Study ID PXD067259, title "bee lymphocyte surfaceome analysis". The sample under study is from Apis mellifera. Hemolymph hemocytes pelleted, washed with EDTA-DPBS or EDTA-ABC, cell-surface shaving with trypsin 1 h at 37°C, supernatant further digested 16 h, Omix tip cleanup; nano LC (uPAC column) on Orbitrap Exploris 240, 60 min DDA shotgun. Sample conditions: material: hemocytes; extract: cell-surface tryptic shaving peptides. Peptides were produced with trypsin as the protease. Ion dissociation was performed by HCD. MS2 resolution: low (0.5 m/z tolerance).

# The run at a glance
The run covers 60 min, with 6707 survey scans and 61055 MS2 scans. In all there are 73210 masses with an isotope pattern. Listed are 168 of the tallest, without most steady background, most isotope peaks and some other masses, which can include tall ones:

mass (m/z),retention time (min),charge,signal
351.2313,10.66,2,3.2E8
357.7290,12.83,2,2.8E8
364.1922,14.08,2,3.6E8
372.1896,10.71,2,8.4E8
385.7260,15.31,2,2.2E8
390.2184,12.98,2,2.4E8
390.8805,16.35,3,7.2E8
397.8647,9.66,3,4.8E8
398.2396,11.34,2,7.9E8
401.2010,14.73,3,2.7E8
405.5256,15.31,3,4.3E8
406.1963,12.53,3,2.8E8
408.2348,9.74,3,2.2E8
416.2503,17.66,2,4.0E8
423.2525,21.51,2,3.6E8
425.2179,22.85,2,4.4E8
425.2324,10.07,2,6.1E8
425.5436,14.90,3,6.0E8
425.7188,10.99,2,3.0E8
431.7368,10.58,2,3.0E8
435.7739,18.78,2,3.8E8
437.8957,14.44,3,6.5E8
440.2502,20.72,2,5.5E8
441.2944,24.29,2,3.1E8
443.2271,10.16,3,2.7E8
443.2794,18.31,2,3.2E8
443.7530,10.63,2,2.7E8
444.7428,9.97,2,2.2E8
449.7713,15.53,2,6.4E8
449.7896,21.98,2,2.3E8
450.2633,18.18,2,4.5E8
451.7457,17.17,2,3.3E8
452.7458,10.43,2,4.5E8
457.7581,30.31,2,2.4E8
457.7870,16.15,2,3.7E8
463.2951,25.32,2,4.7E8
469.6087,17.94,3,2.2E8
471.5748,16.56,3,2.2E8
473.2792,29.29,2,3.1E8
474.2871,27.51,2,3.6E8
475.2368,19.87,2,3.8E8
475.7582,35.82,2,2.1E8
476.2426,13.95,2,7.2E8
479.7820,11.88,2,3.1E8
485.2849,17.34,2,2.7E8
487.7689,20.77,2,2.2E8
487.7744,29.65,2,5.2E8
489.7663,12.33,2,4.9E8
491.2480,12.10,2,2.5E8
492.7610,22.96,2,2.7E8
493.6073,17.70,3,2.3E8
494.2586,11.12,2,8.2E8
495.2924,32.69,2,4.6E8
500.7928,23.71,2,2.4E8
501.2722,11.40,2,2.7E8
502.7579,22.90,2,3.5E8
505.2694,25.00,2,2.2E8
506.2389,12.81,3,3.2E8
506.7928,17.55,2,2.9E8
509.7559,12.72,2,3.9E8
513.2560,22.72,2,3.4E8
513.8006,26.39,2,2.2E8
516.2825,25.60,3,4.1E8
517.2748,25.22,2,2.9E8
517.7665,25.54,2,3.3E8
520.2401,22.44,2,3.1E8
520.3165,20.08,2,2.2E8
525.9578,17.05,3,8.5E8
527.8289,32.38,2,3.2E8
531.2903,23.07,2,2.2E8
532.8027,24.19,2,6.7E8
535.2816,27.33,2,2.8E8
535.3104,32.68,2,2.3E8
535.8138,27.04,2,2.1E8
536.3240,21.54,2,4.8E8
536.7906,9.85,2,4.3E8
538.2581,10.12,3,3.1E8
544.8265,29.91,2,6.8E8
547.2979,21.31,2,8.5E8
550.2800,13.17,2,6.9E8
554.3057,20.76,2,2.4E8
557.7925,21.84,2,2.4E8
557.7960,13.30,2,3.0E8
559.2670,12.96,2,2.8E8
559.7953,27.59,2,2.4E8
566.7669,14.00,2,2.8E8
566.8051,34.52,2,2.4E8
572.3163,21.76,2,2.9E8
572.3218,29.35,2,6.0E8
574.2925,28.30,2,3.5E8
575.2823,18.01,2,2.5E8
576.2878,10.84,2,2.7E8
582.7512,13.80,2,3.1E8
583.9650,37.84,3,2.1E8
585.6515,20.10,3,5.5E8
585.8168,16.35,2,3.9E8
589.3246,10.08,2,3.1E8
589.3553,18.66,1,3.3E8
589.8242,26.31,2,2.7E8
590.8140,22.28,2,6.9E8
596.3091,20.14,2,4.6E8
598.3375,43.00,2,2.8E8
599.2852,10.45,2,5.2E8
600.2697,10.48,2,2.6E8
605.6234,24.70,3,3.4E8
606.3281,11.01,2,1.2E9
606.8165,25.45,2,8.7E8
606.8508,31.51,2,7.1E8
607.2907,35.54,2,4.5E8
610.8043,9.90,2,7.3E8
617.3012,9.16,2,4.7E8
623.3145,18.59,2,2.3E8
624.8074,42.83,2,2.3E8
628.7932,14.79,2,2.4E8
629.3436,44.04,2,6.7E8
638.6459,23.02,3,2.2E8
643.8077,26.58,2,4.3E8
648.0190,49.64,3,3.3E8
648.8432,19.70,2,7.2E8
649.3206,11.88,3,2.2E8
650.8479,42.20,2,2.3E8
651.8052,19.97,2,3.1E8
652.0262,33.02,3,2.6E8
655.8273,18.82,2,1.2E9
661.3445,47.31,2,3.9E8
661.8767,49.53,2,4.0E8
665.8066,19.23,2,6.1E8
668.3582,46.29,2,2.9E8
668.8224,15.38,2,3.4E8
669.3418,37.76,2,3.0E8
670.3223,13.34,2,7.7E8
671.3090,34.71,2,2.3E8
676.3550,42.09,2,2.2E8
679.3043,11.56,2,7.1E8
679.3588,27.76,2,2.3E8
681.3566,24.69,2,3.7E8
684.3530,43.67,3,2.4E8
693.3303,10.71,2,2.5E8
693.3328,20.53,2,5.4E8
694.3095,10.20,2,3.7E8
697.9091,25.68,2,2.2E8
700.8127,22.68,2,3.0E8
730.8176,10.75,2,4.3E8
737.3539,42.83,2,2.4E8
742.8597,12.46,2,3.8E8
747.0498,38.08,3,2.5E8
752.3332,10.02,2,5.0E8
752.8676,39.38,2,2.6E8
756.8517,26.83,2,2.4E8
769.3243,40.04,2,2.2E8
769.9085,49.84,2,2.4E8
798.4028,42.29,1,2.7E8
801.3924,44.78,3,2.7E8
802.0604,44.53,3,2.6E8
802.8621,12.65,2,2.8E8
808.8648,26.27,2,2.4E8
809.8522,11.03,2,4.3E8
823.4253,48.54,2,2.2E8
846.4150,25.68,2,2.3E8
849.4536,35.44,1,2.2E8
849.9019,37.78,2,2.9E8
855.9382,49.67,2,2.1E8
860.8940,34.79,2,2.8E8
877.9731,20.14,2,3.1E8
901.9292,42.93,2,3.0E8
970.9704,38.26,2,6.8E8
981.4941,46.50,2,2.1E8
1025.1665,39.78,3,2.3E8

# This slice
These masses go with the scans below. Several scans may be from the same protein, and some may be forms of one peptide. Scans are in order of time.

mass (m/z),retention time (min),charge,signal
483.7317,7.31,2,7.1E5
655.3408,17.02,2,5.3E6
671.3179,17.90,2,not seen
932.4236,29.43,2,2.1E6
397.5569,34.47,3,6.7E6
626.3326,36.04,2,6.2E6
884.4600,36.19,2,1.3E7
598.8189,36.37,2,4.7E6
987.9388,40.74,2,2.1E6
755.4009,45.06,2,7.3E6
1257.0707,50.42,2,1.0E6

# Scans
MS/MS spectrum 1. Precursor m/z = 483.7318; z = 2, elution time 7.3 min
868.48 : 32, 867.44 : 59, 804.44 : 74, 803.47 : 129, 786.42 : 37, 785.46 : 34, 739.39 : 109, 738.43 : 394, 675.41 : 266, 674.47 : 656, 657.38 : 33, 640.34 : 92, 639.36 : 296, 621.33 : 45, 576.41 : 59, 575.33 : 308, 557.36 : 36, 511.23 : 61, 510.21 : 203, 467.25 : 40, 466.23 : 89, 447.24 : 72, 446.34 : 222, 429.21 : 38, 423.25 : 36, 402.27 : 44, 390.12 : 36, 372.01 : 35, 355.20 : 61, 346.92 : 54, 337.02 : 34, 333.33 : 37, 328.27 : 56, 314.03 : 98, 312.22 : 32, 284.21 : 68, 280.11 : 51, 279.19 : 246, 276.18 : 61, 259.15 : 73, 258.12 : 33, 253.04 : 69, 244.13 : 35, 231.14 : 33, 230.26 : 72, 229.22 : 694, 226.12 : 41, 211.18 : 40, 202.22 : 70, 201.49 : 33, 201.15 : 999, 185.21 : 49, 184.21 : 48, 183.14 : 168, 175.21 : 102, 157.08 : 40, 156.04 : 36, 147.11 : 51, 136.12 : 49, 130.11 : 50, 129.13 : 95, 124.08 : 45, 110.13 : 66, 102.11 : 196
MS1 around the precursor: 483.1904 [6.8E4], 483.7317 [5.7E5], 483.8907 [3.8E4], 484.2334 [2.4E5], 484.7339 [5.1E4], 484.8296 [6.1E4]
Top hit: VEVESM[+15.9949]TR
Est. probability: 99%
Annotation: 175.21 (y1) | 276.18 (y2) | 423.25 (y3) | 510.21 (y4) | 639.36 (y5) | 738.43 (y6) | 867.44 (y7) | 229.22 (b2) | 328.27 (b3) | 621.33 (y5-H2O) | 211.18 (b2-H2O) | 201.15 (a2) | 511.23 (y4 isotope) | 640.34 (y5 isotope) | 739.39 (y6 isotope) | 868.48 (y7 isotope)

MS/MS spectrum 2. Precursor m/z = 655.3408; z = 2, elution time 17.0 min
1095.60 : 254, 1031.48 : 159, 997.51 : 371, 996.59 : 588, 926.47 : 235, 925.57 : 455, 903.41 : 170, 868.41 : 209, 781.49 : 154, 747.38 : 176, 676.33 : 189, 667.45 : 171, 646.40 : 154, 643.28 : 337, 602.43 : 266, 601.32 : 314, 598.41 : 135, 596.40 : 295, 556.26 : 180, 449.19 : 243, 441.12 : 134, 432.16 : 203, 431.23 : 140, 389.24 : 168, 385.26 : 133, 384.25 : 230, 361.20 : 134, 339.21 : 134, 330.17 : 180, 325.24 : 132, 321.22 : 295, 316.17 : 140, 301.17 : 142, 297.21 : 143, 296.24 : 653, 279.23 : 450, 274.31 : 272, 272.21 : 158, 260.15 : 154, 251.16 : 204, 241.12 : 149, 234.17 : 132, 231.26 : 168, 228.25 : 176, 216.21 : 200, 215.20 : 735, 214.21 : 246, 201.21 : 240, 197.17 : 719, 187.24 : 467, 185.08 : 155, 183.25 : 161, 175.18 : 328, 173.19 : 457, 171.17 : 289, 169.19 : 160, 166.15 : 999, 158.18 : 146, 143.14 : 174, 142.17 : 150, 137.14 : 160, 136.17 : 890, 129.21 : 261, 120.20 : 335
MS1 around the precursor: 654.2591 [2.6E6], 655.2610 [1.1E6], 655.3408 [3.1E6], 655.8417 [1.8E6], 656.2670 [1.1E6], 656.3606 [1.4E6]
Top hit: LTVAGSNAFQSSK
Est. probability: 99%
Annotation: 234.17 (y2) | 321.22 (y3) | 449.19 (y4) | 596.40 (y5) | 667.45 (y6) | 781.49 (y7) | 868.41 (y8) | 925.57 (y9) | 996.59 (y10) | 1095.60 (y11) | 215.20 (b2) | 643.28 (b7) | 129.21 (y1-H2O) | 431.23 (y4-H2O) | 197.17 (b2-H2O) | 296.24 (b3-H2O) | 187.24 (a2) | 646.40 (parent-H2O(2+)) | 120.20 (imm(F)) | 926.47 (y9 isotope) | 997.51 (y10 isotope)

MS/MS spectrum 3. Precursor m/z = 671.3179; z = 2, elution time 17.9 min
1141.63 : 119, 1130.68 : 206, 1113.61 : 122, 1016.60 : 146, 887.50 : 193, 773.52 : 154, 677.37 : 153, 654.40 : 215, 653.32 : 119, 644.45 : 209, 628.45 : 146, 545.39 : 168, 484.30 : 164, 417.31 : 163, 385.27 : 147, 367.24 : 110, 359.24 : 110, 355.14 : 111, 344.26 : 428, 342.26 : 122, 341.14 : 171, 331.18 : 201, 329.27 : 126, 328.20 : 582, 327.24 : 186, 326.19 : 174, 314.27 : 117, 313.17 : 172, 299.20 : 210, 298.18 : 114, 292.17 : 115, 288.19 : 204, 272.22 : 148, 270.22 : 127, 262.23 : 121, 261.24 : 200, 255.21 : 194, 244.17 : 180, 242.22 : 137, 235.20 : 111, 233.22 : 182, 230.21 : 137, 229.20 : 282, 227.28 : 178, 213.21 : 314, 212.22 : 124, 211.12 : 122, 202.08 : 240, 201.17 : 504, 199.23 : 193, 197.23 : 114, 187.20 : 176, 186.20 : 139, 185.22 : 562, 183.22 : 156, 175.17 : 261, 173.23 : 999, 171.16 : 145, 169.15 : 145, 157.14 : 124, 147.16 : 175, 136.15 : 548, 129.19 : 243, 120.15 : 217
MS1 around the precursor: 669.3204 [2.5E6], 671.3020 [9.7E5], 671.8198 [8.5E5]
Top hit: TVSNEVDLGVHGD
Est. probability: 45%
Annotation: 328.20 (y3) | 484.30 (y5) | 299.20 (y6(2+)) | 1141.63 (y11) | 201.17 (b2) | 288.19 (b3) | 183.22 (b2-H2O) | 270.22 (b3-H2O) | 385.27 (b4-NH3) | 173.23 (a2)

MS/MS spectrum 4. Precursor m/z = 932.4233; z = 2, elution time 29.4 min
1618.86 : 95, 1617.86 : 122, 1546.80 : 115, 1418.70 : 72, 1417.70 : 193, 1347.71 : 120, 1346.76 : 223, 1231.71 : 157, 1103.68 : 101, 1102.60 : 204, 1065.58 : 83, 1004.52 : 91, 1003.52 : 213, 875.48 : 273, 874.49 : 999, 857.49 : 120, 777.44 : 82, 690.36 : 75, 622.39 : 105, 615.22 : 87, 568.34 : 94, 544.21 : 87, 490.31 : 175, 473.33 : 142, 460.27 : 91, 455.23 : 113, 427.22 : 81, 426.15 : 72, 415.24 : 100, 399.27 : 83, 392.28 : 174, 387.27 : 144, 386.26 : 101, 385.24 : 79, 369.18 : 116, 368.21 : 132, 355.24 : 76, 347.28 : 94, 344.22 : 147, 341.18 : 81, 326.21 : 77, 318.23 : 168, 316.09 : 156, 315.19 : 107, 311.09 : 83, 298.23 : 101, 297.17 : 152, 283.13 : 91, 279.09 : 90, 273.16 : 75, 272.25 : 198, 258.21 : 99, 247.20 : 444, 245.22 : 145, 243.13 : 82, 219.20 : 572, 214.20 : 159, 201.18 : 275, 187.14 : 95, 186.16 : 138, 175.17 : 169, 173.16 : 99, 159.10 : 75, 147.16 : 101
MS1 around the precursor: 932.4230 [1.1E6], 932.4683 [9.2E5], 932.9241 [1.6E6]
Top hit: FVAEADEVEPGTEWER
Est. probability: 99%
Annotation: 175.17 (y1) | 490.31 (y3) | 777.44 (y6) | 874.49 (y7) | 1003.52 (y8) | 1102.60 (y9) | 1231.71 (y10) | 1417.70 (y12) | 1546.80 (y13) | 1617.86 (y14) | 247.20 (b2) | 318.23 (b3) | 473.33 (y3-NH3) | 857.49 (y7-NH3) | 219.20 (a2) | 159.10 (imm(W)) | 875.48 (y7 isotope) | 1004.52 (y8 isotope) | 1103.68 (y9 isotope) | 1418.70 (y12 isotope) | 1618.86 (y14 isotope)

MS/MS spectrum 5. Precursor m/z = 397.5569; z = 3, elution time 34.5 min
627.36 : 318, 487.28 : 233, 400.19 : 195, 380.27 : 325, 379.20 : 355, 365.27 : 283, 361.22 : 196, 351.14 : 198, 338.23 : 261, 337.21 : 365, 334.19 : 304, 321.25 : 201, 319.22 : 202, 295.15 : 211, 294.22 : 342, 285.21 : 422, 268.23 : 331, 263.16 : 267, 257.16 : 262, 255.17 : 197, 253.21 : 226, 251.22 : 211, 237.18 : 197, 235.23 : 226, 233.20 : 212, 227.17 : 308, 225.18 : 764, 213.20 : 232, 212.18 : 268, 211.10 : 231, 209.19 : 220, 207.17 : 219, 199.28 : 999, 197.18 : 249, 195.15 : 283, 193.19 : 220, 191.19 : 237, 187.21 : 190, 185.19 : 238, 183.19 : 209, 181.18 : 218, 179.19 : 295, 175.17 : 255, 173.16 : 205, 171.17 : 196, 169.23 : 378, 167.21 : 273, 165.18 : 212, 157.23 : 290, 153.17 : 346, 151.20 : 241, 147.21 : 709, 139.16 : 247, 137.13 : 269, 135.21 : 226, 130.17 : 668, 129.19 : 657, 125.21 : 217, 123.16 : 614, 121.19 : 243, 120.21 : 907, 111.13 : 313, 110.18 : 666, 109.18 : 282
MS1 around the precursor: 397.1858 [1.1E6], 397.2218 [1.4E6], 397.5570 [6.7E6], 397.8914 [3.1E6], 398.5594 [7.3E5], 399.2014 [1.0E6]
Top hit: ILLSHFDAFK
Est. probability: 90%
Annotation: 147.21 (y1) | 294.22 (y2) | 365.27 (y3) | 627.36 (y5) | 227.17 (b2) | 209.19 (b2-H2O) | 199.28 (a2) | 110.18 (imm(H)) | 120.21 (imm(F))

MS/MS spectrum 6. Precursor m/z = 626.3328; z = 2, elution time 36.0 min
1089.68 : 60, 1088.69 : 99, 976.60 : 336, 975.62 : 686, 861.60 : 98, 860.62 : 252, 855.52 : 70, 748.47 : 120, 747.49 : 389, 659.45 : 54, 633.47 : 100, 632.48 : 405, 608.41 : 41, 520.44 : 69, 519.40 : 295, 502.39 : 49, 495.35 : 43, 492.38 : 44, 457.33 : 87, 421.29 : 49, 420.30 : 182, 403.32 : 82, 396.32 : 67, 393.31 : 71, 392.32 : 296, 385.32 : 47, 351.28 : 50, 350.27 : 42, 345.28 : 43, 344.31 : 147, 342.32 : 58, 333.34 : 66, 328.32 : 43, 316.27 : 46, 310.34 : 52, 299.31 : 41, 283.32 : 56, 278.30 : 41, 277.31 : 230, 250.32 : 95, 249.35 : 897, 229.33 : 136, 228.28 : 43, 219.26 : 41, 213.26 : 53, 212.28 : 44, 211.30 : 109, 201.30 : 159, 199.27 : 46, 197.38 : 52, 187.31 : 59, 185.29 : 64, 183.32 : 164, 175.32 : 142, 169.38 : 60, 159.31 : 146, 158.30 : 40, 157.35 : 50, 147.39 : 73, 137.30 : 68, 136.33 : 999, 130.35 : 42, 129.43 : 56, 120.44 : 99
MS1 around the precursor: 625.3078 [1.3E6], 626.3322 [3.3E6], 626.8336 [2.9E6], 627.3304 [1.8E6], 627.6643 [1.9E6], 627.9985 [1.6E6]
Top hit: YLDLDIVSGTR
Est. probability: 99%
Annotation: 175.32 (y1) | 333.34 (y3) | 420.30 (y4) | 519.40 (y5) | 632.48 (y6) | 747.49 (y7) | 860.62 (y8) | 975.62 (y9) | 1088.69 (y10) | 277.31 (b2) | 392.32 (b3) | 316.27 (y3-NH3) | 403.32 (y4-NH3) | 502.39 (y5-NH3) | 249.35 (a2) | 393.31 (b3 isotope) | 421.29 (y4 isotope) | 520.44 (y5 isotope) | 633.47 (y6 isotope) | 748.47 (y7 isotope) | 861.60 (y8 isotope) | 1089.68 (y10 isotope)

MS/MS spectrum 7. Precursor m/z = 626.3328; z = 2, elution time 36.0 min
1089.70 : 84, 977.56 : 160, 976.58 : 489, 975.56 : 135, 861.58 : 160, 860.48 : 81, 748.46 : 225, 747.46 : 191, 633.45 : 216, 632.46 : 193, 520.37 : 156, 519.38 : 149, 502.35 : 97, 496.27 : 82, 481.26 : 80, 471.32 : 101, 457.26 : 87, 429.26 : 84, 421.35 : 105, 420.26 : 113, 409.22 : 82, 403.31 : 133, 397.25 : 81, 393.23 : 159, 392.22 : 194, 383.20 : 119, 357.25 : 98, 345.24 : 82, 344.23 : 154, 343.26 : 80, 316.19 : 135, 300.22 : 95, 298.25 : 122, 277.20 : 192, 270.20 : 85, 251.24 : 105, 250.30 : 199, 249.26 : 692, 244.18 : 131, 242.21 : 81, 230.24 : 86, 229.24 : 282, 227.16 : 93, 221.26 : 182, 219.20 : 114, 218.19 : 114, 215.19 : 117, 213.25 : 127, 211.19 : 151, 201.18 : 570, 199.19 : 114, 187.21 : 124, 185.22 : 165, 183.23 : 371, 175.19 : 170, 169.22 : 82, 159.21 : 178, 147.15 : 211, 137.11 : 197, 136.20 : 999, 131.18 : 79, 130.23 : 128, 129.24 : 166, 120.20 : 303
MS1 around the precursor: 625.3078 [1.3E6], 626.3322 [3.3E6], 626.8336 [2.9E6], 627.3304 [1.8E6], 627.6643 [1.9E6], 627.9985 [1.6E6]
The same precursor as scan 6 and at about the same time. Recurring here: that scan's b3, y1, y4, y5, y6, y7, y8 and y9.
Top hit: YLDLDIVSGTR
Est. probability: 99%
Annotation: 175.19 (y1) | 420.26 (y4) | 519.38 (y5) | 632.46 (y6) | 747.46 (y7) | 860.48 (y8) | 975.56 (y9) | 277.20 (b2) | 392.22 (b3) | 976.58 (b9) | 316.19 (y3-NH3) | 502.35 (y5-NH3) | 249.26 (a2) | 977.56 (b9 isotope)

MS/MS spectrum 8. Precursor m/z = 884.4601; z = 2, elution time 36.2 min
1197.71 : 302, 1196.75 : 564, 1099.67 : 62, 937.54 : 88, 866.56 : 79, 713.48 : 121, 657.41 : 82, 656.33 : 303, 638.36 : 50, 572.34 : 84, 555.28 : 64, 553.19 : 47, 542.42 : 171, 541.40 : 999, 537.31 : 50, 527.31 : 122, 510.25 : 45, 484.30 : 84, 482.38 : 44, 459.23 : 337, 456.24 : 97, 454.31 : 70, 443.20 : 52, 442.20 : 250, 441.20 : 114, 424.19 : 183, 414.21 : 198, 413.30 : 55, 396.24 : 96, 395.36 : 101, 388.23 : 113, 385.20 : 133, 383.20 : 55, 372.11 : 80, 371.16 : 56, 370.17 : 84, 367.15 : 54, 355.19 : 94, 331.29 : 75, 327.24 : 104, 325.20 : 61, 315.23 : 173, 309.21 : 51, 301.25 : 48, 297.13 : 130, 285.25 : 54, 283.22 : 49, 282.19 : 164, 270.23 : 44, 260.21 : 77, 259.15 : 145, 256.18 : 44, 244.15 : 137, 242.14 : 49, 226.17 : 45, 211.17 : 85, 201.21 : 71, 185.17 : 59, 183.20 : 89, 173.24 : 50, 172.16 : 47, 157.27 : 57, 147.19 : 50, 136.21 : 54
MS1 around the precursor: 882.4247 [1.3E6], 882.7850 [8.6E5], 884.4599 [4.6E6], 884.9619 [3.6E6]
Top hit: SGNEAIPSAEVGDPLALK
Est. probability: 99%
Annotation: 147.19 (y1) | 260.21 (y2) | 331.29 (y3) | 541.40 (y5) | 656.33 (y6) | 713.48 (y7) | 1099.67 (y11) | 1196.75 (y12) | 259.15 (b3) | 388.23 (b4) | 459.23 (b5) | 572.34 (b6) | 638.36 (y6-H2O) | 242.14 (b3-NH3) | 370.17 (b4-H2O) | 441.20 (b5-H2O) | 442.20 (b5-NH3) | 555.28 (b6-NH3) | 443.20 (b5-NH3 isotope) | 542.42 (y5 isotope) | 657.41 (y6 isotope) | 1197.71 (y12 isotope)

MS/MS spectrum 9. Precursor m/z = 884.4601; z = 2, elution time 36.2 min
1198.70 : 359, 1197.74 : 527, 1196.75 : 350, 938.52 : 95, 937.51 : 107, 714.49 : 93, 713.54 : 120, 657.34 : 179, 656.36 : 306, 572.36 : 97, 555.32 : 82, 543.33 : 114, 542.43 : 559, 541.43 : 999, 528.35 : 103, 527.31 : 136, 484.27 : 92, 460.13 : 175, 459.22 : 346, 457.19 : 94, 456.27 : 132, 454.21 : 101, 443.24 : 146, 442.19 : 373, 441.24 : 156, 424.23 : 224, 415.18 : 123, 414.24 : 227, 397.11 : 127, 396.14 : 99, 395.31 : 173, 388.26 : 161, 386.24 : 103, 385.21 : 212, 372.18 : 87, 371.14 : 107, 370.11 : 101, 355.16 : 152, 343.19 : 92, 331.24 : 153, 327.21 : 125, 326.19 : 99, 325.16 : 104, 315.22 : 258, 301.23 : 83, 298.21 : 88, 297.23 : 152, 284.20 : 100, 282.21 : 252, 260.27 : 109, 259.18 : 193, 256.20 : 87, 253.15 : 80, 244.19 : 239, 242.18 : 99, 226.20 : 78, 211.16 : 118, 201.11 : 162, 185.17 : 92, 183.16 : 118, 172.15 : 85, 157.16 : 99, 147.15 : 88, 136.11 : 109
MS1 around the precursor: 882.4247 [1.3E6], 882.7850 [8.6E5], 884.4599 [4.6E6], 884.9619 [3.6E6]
Same precursor as scan 8 and at about the same time. Recurring here: that scan's b6, y1, y2, y3, y5, y6, y7 and y12.
Top hit: SGNEAIPSAEVGDPLALK
Est. probability: 99%
Annotation: 147.15 (y1) | 260.27 (y2) | 331.24 (y3) | 541.43 (y5) | 656.36 (y6) | 713.54 (y7) | 1196.75 (y12) | 259.18 (b3) | 388.26 (b4) | 459.22 (b5) | 572.36 (b6) | 242.18 (b3-NH3) | 370.11 (b4-H2O) | 371.14 (b4-NH3) | 441.24 (b5-H2O) | 442.19 (b5-NH3) | 555.32 (b6-NH3) | 443.24 (b5-NH3 isotope)

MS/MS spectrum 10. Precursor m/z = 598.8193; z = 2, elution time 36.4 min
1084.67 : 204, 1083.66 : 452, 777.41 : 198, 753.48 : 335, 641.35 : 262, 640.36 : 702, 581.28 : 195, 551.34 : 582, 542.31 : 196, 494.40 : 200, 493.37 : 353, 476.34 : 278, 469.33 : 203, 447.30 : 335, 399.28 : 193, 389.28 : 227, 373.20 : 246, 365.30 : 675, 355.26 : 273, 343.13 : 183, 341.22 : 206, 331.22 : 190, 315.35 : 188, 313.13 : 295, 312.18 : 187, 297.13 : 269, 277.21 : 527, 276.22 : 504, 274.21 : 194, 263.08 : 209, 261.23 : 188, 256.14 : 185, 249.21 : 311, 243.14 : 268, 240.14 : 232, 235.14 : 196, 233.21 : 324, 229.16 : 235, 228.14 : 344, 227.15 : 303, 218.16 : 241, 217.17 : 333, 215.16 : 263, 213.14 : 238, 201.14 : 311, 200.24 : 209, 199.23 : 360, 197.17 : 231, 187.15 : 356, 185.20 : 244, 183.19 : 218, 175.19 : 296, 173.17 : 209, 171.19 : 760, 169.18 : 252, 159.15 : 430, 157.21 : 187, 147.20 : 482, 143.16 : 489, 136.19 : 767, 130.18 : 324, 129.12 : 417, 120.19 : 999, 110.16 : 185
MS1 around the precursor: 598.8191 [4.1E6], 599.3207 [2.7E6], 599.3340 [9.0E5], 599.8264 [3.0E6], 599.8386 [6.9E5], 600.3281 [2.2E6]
Top hit: LGGSEIFQFAK
Est. probability: 99%
Annotation: 147.20 (y1) | 365.30 (y3) | 493.37 (y4) | 640.36 (y5) | 753.48 (y6) | 1083.66 (y10) | 542.31 (y10(2+)) | 171.19 (b2) | 228.14 (b3) | 315.35 (b4) | 129.12 (y1-H2O) | 143.16 (a2) | 476.34 (y4-NH3 or y8-H2O(2+)) | 120.19 (imm(F)) | 641.35 (y5 isotope) | 1084.67 (y10 isotope)

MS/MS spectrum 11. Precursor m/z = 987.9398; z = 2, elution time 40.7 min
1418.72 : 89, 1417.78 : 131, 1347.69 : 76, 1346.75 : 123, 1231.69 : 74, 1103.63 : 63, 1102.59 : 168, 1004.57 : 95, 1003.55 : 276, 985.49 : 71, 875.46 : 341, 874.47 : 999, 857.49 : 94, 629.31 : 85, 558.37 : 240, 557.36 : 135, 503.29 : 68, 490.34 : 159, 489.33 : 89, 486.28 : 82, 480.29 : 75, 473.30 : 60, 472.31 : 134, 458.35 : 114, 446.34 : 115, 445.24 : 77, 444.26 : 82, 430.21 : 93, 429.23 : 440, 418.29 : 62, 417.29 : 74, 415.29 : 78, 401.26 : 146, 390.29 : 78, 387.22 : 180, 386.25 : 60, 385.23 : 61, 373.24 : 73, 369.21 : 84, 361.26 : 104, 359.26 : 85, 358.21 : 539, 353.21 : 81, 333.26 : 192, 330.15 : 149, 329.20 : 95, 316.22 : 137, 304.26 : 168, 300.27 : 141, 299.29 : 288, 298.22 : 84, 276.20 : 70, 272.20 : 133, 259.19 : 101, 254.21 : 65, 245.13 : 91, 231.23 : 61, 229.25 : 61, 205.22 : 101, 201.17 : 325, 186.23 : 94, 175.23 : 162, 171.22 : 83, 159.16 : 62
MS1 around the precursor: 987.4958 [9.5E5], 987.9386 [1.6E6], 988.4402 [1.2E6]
Relative to scan 4, this peptide measures about 111.03 Da heavier. The peaks in common include that scan's y1, y3, y7, y8, y9, y10 and y12. Shifted by that mass: that scan's b2 to 358.21 (b3 here), b3 to 429.23 (b4 here).
Top hit: [-17.0265]-QFVAEADEVEPGTEWER
Est. probability: 99%
Annotation: 175.23 (y1) | 304.26 (y2) | 490.34 (y3) | 874.47 (y7) | 1003.55 (y8) | 1102.59 (y9) | 1231.69 (y10) | 1346.75 (y11) | 1417.78 (y12) | 259.19 (b2) | 358.21 (b3) | 429.23 (b4) | 558.37 (b5) | 629.31 (b6) | 472.31 (y3-H2O) | 857.49 (y7-NH3) | 985.49 (y8-H2O) | 231.23 (a2) | 330.15 (a3) | 401.26 (a4) | 159.16 (imm(W)) | 359.26 (b3 isotope) | 430.21 (b4 isotope) | 875.46 (y7 isotope) | 1004.57 (y8 isotope) | 1103.63 (y9 isotope) | 1347.69 (y11 isotope) | 1418.72 (y12 isotope)

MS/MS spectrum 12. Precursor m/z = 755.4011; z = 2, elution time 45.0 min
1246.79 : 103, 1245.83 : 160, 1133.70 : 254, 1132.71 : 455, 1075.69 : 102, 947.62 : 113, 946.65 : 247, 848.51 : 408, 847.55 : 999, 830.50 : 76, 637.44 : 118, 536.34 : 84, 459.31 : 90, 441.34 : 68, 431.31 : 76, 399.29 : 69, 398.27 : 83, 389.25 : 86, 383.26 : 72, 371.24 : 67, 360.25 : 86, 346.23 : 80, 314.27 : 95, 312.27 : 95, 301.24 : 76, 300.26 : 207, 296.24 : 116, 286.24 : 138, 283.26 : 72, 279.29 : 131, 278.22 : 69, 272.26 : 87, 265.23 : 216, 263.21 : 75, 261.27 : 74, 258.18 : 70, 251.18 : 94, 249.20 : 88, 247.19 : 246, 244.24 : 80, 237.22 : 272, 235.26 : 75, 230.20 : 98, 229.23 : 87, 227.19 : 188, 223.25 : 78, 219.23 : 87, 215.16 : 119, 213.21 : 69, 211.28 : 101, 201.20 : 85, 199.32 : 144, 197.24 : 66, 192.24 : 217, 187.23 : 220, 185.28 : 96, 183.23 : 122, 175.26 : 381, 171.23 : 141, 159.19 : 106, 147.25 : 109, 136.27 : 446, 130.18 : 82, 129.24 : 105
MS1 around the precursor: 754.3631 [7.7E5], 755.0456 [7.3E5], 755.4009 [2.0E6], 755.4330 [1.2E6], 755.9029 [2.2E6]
Top hit: YTIGEVPITFVDR
Est. probability: 99%
Annotation: 175.26 (y1) | 389.25 (y3) | 536.34 (y4) | 637.44 (y5) | 847.55 (y7) | 946.65 (y8) | 1075.69 (y9) | 1132.71 (y10) | 1245.83 (y11) | 265.23 (b2) | 272.26 (y2-H2O) | 371.24 (y3-H2O) | 830.50 (y7-NH3) | 247.19 (b2-H2O) | 360.25 (b3-H2O) | 237.22 (a2) | 848.51 (y7 isotope) | 947.62 (y8 isotope) | 1133.70 (y10 isotope) | 1246.79 (y11 isotope)

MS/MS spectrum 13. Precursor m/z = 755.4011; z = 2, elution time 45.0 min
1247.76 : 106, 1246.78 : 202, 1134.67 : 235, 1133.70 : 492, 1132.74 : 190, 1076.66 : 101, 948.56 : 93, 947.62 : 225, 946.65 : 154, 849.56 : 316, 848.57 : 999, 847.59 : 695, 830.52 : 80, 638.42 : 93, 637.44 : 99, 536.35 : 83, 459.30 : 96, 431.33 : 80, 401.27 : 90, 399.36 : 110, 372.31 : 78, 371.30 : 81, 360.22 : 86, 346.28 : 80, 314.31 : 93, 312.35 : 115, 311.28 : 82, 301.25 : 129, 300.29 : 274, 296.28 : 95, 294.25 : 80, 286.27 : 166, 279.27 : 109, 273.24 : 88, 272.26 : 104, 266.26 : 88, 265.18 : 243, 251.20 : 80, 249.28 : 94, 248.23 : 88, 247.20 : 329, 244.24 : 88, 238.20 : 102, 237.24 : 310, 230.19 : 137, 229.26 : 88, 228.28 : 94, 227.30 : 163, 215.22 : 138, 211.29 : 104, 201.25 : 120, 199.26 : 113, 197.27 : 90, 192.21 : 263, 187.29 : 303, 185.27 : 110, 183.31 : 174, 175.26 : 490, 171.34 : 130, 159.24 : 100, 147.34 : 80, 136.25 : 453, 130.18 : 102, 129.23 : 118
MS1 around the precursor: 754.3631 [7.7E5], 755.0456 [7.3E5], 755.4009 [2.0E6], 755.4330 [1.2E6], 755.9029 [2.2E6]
Same precursor as scan 12 and at about the same time. Recurring here: that scan's b2, y1, y4, y5, y7, y8 and y10.
Top hit: YTIGEVPITFVDR
Est. probability: 99%
Annotation: 175.26 (y1) | 536.35 (y4) | 637.44 (y5) | 847.59 (y7) | 946.65 (y8) | 1132.74 (y10) | 265.18 (b2) | 272.26 (y2-H2O) | 371.30 (y3-H2O) | 830.52 (y7-NH3) | 247.20 (b2-H2O) | 360.22 (b3-H2O) | 237.24 (a2)

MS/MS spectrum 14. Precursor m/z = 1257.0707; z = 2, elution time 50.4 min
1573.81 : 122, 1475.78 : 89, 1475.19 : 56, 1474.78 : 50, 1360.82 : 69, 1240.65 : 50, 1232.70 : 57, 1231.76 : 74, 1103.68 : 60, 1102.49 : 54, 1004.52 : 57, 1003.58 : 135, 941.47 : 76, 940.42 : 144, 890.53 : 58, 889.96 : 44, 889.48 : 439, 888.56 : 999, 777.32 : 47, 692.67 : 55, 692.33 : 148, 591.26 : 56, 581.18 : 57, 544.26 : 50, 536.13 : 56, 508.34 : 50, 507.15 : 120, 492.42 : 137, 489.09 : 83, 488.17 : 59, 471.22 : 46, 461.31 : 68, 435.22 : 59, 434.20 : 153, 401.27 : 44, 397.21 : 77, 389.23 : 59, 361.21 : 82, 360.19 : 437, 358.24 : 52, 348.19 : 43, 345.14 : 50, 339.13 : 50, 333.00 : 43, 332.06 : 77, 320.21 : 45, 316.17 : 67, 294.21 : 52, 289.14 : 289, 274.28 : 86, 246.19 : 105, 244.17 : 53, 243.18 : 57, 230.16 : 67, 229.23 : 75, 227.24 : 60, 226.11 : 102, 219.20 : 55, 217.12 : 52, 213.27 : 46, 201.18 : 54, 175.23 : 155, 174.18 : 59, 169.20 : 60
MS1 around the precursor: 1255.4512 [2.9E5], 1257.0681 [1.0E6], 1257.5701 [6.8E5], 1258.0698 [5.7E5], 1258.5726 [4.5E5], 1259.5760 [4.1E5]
Top hit: [+42.0106]-MDAFGDNFVNEEVDPVAEFVAR
Est. probability: 99%
Annotation: 175.23 (y1) | 246.19 (y2) | 345.14 (y3) | 492.42 (y4) | 692.33 (y6) | 888.56 (y8) | 1003.58 (y9) | 1231.76 (y11) | 1360.82 (y12) | 1474.78 (y13) | 1573.81 (y14) | 174.18 (b1) | 289.14 (b2) | 360.19 (b3) | 507.15 (b4) | 940.42 (b8) | 229.23 (y2-NH3) | 361.21 (b3 isotope) | 508.34 (b4 isotope) | 889.48 (y8 isotope) | 941.47 (b8 isotope) | 1004.52 (y9 isotope) | 1232.70 (y11 isotope)

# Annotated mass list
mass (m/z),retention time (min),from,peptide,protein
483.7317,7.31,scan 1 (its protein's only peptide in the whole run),VEVESM[+15.9949]TR,Dolichyl-diphosphooligosaccharide-protein glycosyltransferase subunit TMEM258 (A0A7M7IS61) (rests on one peptide)
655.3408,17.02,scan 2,LTVAGSNAFQSSK,Uncharacterized protein LOC413256 (A0A7M7GL48)
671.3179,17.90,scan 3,TVSNEVDLGVHGD (only a guess),"Uncharacterized protein LOC413256 (A0A7M7GL48), if the peptide is right"
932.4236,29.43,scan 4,FVAEADEVEPGTEWER,Clathrin light chain (A0A7M7GXN7)
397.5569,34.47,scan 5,ILLSHFDAFK,Uncharacterized protein LOC413256 (A0A7M7GL48)
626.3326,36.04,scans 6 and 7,YLDLDIVSGTR,Dolichol-phosphate mannosyltransferase subunit 1 (A0A7M7R336)
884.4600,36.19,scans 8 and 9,SGNEAIPSAEVGDPLALK,Uncharacterized protein LOC413256 (A0A7M7GL48)
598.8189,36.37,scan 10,LGGSEIFQFAK,Dolichol-phosphate mannosyltransferase subunit 1 (A0A7M7R336)
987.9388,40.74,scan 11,[-17.0265]-QFVAEADEVEPGTEWER,Clathrin light chain (A0A7M7GXN7)
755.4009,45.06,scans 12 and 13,YTIGEVPITFVDR,Dolichol-phosphate mannosyltransferase subunit 1 (A0A7M7R336)
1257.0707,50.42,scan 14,[+42.0106]-MDAFGDNFVNEEVDPVAEFVAR,Clathrin light chain (A0A7M7GXN7)

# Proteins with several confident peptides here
- Scans 2, 5, 8 and 9: 3 peptides of Uncharacterized protein LOC413256 (413256, A0A7M7GL48). These scans cover residues 208-220, 452-469 and 524-533 of its 708 residues. Scan 3 may belong here too.
- Scans 4, 11 and 14: 3 peptides of Clathrin light chain (411595, A0A7M7GXN7). These scans cover residues 1-22 and 155-171 of its 209 residues.
- Scans 6, 7, 10, 12 and 13: 3 peptides of Dolichol-phosphate mannosyltransferase subunit 1 (409115, A0A7M7R336). These scans cover residues 130-140, 215-227 and 234-244 of its 253 residues.